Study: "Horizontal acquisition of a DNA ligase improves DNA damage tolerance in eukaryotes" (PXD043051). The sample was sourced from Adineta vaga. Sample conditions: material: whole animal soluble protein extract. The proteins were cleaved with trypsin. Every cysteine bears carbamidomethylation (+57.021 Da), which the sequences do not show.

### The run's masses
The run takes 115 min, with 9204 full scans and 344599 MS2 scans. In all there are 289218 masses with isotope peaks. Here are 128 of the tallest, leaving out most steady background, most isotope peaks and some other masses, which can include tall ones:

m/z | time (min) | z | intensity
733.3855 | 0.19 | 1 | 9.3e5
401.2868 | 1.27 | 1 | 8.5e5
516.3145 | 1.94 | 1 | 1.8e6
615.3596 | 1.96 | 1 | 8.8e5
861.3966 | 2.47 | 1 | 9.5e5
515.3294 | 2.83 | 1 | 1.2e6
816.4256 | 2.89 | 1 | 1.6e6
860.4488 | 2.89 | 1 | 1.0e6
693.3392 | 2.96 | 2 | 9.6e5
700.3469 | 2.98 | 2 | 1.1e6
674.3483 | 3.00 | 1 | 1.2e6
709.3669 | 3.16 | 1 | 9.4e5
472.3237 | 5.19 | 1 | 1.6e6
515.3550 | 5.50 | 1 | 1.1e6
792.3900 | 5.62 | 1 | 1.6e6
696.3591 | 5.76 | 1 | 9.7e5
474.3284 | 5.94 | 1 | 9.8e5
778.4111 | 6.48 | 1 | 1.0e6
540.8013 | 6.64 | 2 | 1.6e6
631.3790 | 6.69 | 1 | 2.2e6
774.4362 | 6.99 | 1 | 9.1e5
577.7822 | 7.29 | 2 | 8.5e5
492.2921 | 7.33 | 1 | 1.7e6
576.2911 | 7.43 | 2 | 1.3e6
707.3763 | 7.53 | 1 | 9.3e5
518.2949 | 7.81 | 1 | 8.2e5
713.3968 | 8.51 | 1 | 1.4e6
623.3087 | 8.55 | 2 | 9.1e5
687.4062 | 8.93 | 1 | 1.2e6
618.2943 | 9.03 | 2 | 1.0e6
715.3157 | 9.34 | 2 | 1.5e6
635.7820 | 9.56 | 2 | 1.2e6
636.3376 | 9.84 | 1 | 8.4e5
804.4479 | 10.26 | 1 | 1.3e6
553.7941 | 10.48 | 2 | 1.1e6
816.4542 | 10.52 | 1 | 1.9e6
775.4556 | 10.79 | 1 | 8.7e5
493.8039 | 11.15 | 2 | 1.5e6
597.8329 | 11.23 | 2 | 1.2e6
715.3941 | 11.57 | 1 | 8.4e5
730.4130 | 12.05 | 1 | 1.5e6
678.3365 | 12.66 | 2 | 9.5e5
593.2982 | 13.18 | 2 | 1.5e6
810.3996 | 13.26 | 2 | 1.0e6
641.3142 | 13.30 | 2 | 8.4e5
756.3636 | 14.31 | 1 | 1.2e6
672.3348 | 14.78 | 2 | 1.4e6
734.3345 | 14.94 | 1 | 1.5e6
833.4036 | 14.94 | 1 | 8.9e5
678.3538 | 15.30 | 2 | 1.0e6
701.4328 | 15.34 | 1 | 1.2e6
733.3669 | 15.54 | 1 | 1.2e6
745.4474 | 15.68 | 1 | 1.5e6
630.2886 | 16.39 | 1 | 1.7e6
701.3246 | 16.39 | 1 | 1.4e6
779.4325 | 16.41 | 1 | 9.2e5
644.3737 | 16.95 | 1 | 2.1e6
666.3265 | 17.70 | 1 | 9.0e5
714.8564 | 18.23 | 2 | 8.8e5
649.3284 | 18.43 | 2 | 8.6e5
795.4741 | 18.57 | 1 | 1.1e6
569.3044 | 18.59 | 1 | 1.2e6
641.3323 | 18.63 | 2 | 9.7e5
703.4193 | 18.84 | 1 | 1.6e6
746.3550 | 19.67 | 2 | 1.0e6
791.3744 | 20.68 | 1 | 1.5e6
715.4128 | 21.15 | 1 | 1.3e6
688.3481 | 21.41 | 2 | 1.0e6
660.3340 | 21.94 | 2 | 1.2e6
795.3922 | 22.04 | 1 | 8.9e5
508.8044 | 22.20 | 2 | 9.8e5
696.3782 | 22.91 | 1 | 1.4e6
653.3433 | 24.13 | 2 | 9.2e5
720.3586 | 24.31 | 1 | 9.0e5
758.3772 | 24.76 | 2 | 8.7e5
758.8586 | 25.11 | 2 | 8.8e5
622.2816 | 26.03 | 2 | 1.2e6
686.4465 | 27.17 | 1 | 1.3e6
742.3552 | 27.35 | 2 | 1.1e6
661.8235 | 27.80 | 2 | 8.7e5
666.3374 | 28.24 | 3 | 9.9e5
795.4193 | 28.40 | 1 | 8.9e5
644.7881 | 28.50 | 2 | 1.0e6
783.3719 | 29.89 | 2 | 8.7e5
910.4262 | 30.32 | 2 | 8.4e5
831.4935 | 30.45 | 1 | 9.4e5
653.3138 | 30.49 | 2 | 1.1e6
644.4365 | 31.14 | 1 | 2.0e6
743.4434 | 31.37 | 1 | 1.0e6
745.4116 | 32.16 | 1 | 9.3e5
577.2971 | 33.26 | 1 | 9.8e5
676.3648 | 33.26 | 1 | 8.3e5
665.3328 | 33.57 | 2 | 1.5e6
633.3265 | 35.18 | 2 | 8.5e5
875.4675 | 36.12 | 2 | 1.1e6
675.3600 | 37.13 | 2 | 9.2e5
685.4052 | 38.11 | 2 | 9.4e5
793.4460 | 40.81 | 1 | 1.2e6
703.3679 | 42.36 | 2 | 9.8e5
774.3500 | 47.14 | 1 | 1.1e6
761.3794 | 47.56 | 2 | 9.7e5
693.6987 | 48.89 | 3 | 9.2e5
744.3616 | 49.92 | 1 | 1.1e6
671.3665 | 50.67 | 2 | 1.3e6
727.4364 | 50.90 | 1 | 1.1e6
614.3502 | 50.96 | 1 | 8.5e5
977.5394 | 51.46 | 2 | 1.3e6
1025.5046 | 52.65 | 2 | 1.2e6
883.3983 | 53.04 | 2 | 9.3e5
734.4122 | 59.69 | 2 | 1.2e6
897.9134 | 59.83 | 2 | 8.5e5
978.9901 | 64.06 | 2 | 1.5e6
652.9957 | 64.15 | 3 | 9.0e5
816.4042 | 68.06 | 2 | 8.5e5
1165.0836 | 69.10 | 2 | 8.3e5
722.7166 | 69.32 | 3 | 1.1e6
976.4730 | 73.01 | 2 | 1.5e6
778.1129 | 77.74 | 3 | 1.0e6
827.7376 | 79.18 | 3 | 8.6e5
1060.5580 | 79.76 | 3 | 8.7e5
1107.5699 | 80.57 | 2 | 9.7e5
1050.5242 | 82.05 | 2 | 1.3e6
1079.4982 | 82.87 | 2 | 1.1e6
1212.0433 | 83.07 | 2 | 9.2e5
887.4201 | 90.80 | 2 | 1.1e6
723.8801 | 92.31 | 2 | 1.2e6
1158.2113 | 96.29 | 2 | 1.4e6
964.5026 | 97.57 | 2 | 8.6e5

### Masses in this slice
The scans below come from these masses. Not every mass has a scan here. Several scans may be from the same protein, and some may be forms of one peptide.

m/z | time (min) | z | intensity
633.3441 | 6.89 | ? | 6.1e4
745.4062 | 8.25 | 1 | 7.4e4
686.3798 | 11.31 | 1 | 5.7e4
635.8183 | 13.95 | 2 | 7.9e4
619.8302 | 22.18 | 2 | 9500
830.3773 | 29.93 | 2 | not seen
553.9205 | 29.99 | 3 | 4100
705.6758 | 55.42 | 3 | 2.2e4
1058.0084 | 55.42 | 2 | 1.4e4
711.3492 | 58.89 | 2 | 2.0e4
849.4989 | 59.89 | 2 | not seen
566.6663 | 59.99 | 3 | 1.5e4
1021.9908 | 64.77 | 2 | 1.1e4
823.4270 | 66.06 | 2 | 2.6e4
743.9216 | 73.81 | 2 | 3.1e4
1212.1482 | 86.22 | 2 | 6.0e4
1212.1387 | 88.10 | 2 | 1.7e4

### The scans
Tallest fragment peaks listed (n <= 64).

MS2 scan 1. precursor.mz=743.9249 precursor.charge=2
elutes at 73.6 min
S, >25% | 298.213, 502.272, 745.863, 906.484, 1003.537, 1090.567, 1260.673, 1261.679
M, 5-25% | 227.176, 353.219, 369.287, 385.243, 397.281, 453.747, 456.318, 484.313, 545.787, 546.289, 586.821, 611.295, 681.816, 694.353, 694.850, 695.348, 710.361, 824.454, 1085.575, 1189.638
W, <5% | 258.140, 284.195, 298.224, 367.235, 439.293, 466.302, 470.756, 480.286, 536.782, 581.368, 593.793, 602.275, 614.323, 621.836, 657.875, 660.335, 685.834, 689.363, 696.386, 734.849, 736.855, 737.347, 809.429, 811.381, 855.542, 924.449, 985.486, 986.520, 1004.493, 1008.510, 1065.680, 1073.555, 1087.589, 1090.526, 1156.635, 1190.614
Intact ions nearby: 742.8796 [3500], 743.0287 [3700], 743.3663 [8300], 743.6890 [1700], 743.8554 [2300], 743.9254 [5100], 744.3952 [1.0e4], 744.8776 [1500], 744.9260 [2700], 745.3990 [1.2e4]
ID: IIAVSPPVVSWYR
ID confidence: firm
Peaks accounted for: 227.176 = b2, 284.195 = int IAV, 298.213 = b3, 369.287 = a4, 397.281 = b4, 453.747 = y7^2+, 456.318 = a5, 466.302 = b5-H2O, 484.313 = b5, 502.272 = y8^2+, 536.782 = y9-H2O^2+, 545.787 = y9^2+, 581.368 = b6, 611.295 = y4, 621.836 = y11-H2O^2+, 710.361 = y5, 809.429 = y6, 906.484 = y7, 986.520 = y8-NH3, 1003.537 = y8, 1090.567 = y9, 1189.638 = y10, 1260.673 = y11, 1261.679 = y11 M+1

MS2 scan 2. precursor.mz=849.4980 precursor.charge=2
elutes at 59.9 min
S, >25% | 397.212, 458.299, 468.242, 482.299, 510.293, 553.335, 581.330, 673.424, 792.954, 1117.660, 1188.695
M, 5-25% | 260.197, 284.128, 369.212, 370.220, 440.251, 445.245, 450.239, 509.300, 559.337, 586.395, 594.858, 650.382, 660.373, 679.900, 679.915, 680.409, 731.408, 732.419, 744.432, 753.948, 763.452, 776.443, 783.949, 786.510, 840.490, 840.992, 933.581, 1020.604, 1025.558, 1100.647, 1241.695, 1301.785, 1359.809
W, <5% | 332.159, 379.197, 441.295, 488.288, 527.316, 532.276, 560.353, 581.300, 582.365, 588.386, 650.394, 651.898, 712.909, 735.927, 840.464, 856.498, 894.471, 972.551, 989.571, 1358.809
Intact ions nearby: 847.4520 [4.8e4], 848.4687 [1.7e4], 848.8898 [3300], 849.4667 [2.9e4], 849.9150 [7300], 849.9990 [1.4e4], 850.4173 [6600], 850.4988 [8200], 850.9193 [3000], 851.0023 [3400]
ID: unidentified

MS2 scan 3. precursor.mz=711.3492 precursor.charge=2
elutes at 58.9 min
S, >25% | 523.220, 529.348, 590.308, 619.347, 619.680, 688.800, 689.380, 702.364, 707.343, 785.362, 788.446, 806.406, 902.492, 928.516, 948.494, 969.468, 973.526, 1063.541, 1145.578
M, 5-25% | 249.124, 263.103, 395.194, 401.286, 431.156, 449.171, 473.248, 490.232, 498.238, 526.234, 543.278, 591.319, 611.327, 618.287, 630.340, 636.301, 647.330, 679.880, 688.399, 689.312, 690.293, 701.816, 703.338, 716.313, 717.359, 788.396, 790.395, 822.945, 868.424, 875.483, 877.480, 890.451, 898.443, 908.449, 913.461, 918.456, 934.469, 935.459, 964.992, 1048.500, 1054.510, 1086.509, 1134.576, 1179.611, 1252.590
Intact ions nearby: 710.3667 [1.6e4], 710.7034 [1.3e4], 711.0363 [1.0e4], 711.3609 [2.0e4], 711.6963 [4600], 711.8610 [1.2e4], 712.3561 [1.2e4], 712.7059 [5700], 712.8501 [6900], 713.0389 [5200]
ID: EFGDANVCQLIR
ID confidence: firm
Peaks accounted for: 249.124 = a2, 401.286 = y3, 431.156 = b4-H2O, 449.171 = b4, 529.348 = y4, 689.380 = y5, 788.446 = y6, 902.492 = y7, 973.526 = y8, 1145.578 = y10

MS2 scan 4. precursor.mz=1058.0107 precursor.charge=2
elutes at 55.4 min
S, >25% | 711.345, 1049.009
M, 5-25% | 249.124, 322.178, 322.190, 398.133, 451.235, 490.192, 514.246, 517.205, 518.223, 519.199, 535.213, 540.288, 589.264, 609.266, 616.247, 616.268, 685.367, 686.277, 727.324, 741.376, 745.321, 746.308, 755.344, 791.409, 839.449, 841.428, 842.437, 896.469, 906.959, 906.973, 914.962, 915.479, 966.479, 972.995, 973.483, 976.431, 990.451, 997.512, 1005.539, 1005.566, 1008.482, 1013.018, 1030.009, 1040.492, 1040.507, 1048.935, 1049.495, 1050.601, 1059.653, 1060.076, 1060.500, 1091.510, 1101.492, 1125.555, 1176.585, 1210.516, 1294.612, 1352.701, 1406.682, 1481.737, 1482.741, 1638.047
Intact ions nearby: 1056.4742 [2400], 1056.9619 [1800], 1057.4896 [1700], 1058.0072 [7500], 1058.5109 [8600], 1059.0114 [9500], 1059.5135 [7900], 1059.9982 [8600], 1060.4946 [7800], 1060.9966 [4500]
ID: GNDFTIDNLQTGKPYEFR
ID confidence: firm
Peaks accounted for: 249.124 = int FT, 322.190 = y2, 451.235 = y3, 517.205 = b5-H2O, 535.213 = b5, 711.345 = y5, 745.321 = b7-H2O, 746.308 = b7-NH3, 839.449 = y6, 841.428 = y14^2+, 896.469 = y7, 914.962 = y15^2+, 990.451 = b9, 997.512 = y8, 1049.009 = precursor-H2O^2+, 1049.495 = precursor-NH3^2+, 1101.492 = b10-NH3, 1125.555 = y9, 1352.701 = y11

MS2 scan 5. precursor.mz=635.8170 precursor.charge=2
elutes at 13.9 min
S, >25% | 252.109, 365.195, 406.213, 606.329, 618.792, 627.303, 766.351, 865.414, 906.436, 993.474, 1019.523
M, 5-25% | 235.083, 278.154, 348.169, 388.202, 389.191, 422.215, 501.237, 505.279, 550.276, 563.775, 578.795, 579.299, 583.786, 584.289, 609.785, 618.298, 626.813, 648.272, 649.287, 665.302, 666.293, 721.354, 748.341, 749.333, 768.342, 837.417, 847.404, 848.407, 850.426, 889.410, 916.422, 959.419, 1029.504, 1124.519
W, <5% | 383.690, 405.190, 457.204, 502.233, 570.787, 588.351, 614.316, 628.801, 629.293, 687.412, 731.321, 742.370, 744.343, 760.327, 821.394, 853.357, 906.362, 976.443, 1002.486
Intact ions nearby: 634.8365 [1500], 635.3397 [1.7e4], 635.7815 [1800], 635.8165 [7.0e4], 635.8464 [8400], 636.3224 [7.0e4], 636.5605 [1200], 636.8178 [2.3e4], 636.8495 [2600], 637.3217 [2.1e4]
ID: NHLGQDTVQMK
ID confidence: firm
Peaks accounted for: 235.083 = b2-NH3, 252.109 = b2, 278.154 = y2, 348.169 = b3-NH3, 365.195 = b3, 388.202 = y3-H2O, 389.191 = y3-NH3, 405.190 = b4-NH3, 406.213 = y3, 422.215 = b4, 505.279 = y4, 550.276 = b5, 578.795 = y10^2+, 579.299 = y10^2+ M+1, 606.329 = y5, 626.813 = precursor-H2O^2+, 627.303 = precursor-NH3^2+, 648.272 = b6-NH3, 665.302 = b6, 721.354 = y6, 748.341 = b7-H2O, 749.333 = b7-NH3, 766.351 = b7, 847.404 = b8-H2O, 848.407 = b8-H2O M+1, 865.414 = b8, 889.410 = y8-NH3, 906.436 = y8, 976.443 = b9-NH3, 993.474 = b9, 1002.486 = y9-NH3, 1019.523 = y9, 1124.519 = b10

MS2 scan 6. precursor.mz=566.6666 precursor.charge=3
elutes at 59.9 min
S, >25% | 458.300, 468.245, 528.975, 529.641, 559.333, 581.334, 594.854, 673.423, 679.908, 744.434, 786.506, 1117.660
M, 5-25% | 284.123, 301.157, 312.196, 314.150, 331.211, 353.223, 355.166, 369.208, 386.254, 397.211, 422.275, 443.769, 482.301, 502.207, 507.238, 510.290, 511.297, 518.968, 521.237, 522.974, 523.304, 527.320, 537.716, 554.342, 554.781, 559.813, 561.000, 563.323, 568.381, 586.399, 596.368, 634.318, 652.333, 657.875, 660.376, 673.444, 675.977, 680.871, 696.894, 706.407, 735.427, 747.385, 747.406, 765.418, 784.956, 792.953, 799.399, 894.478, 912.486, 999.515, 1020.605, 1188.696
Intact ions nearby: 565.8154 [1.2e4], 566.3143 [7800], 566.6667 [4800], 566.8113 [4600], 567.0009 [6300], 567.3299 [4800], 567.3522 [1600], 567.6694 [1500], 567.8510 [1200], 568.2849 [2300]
ID: no peptide assigned

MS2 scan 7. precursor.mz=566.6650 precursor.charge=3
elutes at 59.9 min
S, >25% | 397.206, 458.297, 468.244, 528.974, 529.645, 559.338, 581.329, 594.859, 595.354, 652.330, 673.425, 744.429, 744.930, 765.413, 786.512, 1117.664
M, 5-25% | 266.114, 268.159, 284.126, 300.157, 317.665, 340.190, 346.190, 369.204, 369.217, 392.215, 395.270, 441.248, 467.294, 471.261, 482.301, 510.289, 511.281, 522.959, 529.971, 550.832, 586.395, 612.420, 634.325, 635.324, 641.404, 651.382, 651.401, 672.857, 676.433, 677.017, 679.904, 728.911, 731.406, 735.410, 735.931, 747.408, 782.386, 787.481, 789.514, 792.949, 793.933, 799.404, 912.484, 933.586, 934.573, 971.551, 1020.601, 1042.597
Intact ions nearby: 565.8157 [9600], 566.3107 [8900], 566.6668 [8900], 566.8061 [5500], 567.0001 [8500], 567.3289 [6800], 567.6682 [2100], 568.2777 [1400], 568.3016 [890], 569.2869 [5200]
ID: unidentified

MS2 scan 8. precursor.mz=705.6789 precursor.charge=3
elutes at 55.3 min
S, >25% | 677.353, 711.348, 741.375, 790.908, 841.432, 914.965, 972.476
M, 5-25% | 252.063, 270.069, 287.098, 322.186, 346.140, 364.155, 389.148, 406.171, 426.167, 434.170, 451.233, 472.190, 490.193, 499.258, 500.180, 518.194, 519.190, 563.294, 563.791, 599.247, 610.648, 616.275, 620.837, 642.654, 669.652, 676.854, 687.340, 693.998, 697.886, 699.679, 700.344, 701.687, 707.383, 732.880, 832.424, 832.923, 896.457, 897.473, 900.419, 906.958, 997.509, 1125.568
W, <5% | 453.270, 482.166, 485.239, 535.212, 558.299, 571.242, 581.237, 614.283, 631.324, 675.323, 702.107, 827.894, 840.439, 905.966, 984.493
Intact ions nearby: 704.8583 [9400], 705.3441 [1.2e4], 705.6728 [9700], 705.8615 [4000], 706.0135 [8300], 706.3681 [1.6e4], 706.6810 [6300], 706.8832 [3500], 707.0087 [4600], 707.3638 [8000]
The same neutral mass as scan 4, in a different charge state and at about the same time. The peaks in common include that scan's y2, y3, y5, y7, y8, y9, y14^2+ and y15^2+.
ID: GNDFTIDNLQTGKPYEFR
ID confidence: firm
Peaks accounted for: 270.069 = b3-NH3, 287.098 = b3, 322.186 = y2, 406.171 = a4, 434.170 = b4, 451.233 = y3, 499.258 = y8^2+, 518.194 = b5-NH3, 535.212 = b5, 563.294 = y9^2+, 563.791 = y9^2+ M+1, 614.283 = y4, 676.854 = y11^2+, 699.679 = precursor-H2O^3+, 711.348 = y5, 790.908 = y13^2+, 832.424 = y14-H2O^2+, 832.923 = y14-NH3^2+, 841.432 = y14^2+, 896.457 = y7, 905.966 = y15-H2O^2+, 914.965 = y15^2+, 972.476 = y16^2+, 997.509 = y8, 1125.568 = y9

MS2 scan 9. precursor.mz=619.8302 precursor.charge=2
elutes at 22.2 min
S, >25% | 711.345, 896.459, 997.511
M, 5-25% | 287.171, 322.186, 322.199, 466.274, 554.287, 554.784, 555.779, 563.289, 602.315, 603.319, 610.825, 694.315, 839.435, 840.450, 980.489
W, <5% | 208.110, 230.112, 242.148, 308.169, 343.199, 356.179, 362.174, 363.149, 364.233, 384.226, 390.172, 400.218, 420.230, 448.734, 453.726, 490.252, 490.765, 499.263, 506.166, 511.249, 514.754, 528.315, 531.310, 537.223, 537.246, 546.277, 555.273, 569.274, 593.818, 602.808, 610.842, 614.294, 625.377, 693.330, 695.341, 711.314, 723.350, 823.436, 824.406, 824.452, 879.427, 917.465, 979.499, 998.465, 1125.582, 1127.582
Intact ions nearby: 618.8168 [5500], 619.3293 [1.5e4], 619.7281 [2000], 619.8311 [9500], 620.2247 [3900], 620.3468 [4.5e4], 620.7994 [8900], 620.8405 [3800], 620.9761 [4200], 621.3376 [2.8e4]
Relative to scan 4, the neutral mass is about 876.36 Da lighter. The peaks in common include scan 4's y2, y5, y6, y7 and y8.
ID: LQTGKPYEFR
ID confidence: firm
Peaks accounted for: 230.112 = int QT, 242.148 = b2, 287.171 = int TGK, 322.186 = y2, 343.199 = b3, 356.179 = y5^2+, 384.226 = int TGKP, 400.218 = b4, 420.230 = y6^2+, 448.734 = y7^2+, 490.252 = y8-H2O^2+, 499.263 = y8^2+, 528.315 = b5, 554.287 = y9-H2O^2+, 554.784 = y9-NH3^2+, 563.289 = y9^2+, 610.825 = precursor-H2O^2+, 614.294 = y4, 625.377 = b6, 693.330 = y5-H2O, 694.315 = y5-NH3, 711.345 = y5, 839.435 = y6, 879.427 = y7-NH3, 896.459 = y7, 917.465 = b8, 979.499 = y8-H2O, 980.489 = y8-NH3, 997.511 = y8, 1125.582 = y9

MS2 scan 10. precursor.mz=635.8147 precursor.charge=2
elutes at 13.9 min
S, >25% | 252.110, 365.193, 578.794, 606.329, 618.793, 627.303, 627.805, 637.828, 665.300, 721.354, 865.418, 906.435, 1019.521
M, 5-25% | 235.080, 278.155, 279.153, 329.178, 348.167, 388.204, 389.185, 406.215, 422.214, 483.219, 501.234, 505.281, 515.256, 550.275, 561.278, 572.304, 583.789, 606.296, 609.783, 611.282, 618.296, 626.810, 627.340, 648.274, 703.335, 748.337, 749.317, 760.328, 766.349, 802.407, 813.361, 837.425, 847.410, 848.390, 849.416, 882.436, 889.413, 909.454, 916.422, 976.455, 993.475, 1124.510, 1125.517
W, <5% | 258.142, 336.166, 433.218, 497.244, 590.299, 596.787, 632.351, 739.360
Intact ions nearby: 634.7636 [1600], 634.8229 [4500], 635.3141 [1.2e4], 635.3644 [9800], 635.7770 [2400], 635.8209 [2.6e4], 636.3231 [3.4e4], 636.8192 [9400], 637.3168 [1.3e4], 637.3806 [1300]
The same precursor as scan 5 and at about the same time. Recurring here: that scan's y2, y3, y4, y5, y6, y8, y9 and y10^2+.
ID: NHLGQDTVQMK
ID confidence: firm
Peaks accounted for: 235.080 = b2-NH3, 252.110 = b2, 278.155 = y2, 348.167 = b3-NH3, 365.193 = b3, 388.204 = y3-H2O, 389.185 = y3-NH3, 406.215 = y3, 422.214 = b4, 433.218 = b8^2+, 497.244 = b9^2+, 505.281 = y4, 550.275 = b5, 578.794 = y10^2+, 606.329 = y5, 626.810 = precursor-H2O^2+, 627.303 = precursor-NH3^2+, 627.805 = precursor-NH3^2+ M+1, 648.274 = b6-NH3, 665.300 = b6, 721.354 = y6, 748.337 = b7-H2O, 749.317 = b7-NH3, 766.349 = b7, 837.425 = a8, 847.410 = b8-H2O, 848.390 = b8-NH3, 849.416 = y7, 865.418 = b8, 889.413 = y8-NH3, 906.435 = y8, 976.455 = b9-NH3, 993.475 = b9, 1019.521 = y9, 1124.510 = b10, 1125.517 = b10 M+1

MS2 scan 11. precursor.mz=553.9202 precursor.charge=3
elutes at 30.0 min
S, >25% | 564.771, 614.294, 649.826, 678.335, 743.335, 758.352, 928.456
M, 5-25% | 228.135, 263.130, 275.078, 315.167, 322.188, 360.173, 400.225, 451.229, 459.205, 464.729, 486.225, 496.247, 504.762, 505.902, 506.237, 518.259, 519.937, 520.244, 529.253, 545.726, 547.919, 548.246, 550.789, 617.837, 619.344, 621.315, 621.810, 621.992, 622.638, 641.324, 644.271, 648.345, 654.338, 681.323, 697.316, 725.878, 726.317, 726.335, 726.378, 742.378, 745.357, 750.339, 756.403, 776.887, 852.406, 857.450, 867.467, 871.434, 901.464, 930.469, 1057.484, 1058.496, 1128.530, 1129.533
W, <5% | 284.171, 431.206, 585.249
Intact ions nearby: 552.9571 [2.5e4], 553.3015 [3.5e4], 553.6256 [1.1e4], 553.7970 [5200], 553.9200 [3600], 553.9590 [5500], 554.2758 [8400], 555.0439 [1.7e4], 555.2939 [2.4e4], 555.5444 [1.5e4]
ID: GACGGLSEGKEYEFR
ID confidence: firm
Peaks accounted for: 228.135 = int GGL, 275.078 = int CGG, 315.167 = int EGK, 322.188 = y2, 451.229 = y3, 459.205 = b10^2+, 464.729 = y7^2+, 520.244 = y8-H2O^2+, 529.253 = y8^2+, 547.919 = precursor-H2O^3+, 548.246 = precursor-NH3^3+, 585.249 = b7-H2O, 614.294 = y4, 726.317 = y5-NH3, 743.335 = y5, 871.434 = y6, 928.456 = y7, 1057.484 = y8

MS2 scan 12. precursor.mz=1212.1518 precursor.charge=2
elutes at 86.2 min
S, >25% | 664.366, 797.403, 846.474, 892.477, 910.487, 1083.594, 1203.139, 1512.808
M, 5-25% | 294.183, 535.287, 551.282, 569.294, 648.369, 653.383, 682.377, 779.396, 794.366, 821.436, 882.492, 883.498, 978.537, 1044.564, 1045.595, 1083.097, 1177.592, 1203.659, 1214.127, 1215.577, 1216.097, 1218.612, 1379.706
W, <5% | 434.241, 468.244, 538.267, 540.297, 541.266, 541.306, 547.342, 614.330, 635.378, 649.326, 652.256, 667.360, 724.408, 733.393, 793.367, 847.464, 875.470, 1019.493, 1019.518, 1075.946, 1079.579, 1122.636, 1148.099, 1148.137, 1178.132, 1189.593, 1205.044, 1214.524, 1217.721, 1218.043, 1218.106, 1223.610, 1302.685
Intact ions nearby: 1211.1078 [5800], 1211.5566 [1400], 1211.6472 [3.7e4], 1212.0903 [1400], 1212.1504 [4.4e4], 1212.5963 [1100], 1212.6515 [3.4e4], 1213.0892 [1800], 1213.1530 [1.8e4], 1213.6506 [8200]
ID: AGEPLTIDLPIDGSPTPTITWTK
ID confidence: good
Peaks accounted for: 434.241 = y3, 468.244 = b5, 535.287 = y4, 551.282 = b6-H2O, 569.294 = b6, 648.369 = y5, 653.383 = int PLTIDL, 664.366 = b7-H2O, 682.377 = b7, 779.396 = b8-H2O, 797.403 = b8, 846.474 = y7, 882.492 = a9, 883.498 = a9 M+1, 892.477 = b9-H2O, 910.487 = b9, 1044.564 = y9, 1083.594 = y20^2+, 1148.099 = y21^2+, 1203.139 = precursor-H2O^2+, 1379.706 = b14

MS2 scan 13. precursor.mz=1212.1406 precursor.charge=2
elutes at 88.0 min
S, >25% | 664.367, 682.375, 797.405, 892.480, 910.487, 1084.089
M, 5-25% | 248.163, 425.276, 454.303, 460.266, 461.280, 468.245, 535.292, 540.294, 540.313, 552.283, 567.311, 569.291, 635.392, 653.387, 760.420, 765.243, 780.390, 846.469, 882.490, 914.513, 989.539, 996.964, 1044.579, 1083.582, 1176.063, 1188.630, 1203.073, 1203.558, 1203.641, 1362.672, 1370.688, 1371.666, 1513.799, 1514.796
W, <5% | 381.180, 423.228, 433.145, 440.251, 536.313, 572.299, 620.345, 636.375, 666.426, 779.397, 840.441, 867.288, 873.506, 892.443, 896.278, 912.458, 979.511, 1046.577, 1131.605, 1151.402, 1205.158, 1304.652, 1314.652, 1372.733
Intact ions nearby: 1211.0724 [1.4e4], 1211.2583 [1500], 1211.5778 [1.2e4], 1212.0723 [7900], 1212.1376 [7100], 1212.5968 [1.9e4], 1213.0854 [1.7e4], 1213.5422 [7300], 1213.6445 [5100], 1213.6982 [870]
The same precursor as scan 12, but 2 min later. Recurring here: that scan's b6, b7, b8, b9, y4, y7, y9 and y20^2+.
ID: AGEPLTIDLPIDGSPTPTITWTK
ID confidence: firm
Peaks accounted for: 248.163 = y2, 425.276 = int PLTI, 440.251 = a5, 468.245 = b5, 535.292 = y4, 569.291 = b6, 653.387 = int PLTIDL, 664.367 = b7-H2O, 682.375 = b7, 779.397 = b8-H2O, 797.405 = b8, 846.469 = y7, 882.490 = a9, 892.480 = b9-H2O, 910.487 = b9, 989.539 = b10-H2O, 1044.579 = y9, 1083.582 = y20^2+, 1084.089 = y20^2+ M+1, 1131.605 = y10, 1188.630 = y11, 1203.641 = precursor-NH3^2+, 1513.799 = y14, 1514.796 = y14 M+1

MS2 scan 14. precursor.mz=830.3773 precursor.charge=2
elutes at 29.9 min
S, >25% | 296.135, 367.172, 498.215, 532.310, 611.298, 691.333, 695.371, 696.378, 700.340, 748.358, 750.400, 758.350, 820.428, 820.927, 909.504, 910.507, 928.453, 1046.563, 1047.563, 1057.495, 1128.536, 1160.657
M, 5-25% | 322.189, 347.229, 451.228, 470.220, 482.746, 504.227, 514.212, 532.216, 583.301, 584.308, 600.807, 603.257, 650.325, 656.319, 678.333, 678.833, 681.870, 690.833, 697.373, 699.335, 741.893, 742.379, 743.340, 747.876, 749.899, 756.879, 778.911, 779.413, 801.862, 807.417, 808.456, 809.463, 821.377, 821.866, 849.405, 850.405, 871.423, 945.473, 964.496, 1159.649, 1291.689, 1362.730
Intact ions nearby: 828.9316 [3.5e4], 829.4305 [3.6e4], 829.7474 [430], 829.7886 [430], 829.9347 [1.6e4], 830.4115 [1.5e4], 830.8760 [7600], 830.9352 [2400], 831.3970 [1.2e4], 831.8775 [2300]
The same neutral mass as scan 11, at another charge and at about the same time. Recurring here: that scan's y2, y3, y5, y6, y7 and y8.
ID: GACGGLSEGKEYEFR
ID confidence: good
Peaks accounted for: 322.189 = y2, 451.228 = y3, 498.215 = b6-H2O, 603.257 = b7, 743.340 = y5, 801.862 = y14^2+, 821.377 = precursor-H2O^2+, 821.866 = precursor-NH3^2+, 871.423 = y6, 928.453 = y7, 1057.495 = y8
Likely also present: TGHAMLHTLYGQSLK [z=2] - 296.135 = b3, 347.229 = y3, 367.172 = b4, 532.310 = y5, 611.298 = b6, 695.371 = y6, 748.358 = b7, 808.456 = y7, 849.405 = b8, 909.504 = y8, 1046.563 = y9, 1159.649 = y10

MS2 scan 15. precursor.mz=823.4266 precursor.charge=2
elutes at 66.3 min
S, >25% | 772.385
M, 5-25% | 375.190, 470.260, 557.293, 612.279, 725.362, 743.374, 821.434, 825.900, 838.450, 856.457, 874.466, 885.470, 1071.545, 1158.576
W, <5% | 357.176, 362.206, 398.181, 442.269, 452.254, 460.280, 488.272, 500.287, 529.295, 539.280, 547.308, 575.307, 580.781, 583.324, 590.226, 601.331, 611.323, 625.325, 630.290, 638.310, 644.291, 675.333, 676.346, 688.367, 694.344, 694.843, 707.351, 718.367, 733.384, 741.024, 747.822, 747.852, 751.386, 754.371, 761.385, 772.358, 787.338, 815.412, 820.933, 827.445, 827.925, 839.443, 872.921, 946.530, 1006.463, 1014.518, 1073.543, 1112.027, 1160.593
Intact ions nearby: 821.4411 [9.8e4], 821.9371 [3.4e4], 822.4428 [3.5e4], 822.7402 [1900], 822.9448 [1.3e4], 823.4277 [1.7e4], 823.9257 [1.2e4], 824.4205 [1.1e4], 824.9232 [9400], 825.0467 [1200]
ID: SSVTLSWLPPTDTGGK
ID confidence: good
Peaks accounted for: 357.176 = b4-H2O, 362.206 = y4, 375.190 = b4, 460.280 = a5, 470.260 = b5-H2O, 488.272 = b5, 500.287 = int LSWL, 547.308 = a6, 557.293 = b6-H2O, 575.307 = b6, 675.333 = y7, 733.384 = a7, 743.374 = b7-H2O, 754.371 = y8-H2O, 761.385 = b7, 772.385 = y8, 856.457 = b8-H2O, 874.466 = b8, 885.470 = y9, 1071.545 = y10, 1158.576 = y11

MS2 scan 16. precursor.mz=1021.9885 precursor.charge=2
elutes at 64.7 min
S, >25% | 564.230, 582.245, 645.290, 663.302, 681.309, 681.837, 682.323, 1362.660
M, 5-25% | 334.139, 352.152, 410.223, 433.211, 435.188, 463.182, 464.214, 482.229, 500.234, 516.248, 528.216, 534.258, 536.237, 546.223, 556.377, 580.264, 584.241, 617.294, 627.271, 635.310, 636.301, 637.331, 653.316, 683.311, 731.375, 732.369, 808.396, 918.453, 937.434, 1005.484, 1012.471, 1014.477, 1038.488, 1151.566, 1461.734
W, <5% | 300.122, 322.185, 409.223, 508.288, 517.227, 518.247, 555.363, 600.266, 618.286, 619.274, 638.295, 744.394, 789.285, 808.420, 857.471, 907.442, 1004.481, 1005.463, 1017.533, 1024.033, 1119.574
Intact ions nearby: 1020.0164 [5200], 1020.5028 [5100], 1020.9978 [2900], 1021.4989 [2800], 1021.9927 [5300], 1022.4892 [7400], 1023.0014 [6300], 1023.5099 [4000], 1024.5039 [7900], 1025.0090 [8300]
ID: not identified

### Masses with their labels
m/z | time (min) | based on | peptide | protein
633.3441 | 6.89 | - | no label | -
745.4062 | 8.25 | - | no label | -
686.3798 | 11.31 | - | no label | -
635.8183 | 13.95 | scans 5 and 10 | NHLGQDTVQMK | non-specific serine/threonine protein kinase (A0A818JP10)
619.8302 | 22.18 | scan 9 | LQTGKPYEFR | non-specific serine/threonine protein kinase (A0A818JP10)
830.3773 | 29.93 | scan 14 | GACGGLSEGKEYEFR | non-specific serine/threonine protein kinase (A0A818JP10)
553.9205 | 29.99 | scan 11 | GACGGLSEGKEYEFR | non-specific serine/threonine protein kinase (A0A818JP10)
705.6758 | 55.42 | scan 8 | GNDFTIDNLQTGKPYEFR | non-specific serine/threonine protein kinase (A0A818JP10)
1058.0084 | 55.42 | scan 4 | GNDFTIDNLQTGKPYEFR | non-specific serine/threonine protein kinase (A0A818JP10)
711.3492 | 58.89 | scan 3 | EFGDANVCQLIR | Alcohol dehydrogenase-like N-terminal domain-containing protein (A0A814W848)
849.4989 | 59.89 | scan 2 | no label | -
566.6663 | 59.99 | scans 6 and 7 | no label | -
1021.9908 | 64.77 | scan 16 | no label | -
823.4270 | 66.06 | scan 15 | SSVTLSWLPPTDTGGK | non-specific serine/threonine protein kinase (A0A818JP10)
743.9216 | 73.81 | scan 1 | IIAVSPPVVSWYR | non-specific serine/threonine protein kinase (A0A818JP10)
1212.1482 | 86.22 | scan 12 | AGEPLTIDLPIDGSPTPTITWTK | non-specific serine/threonine protein kinase (A0A818JP10)
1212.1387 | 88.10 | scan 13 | AGEPLTIDLPIDGSPTPTITWTK | non-specific serine/threonine protein kinase (A0A818JP10)

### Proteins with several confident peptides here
- Scans 1, 4, 5, 8, 9, 10, 11, 12, 13, 14 and 15: 7 peptides of non-specific serine/threonine protein kinase (KXQ929_LOCUS2263, A0A818JP10, Adineta steineri). These scans cover residues 1313-1327, 1464-1479, 1674-1696, 2434-2444, 2608-2625 and 3838-3850 of its 3923 residues.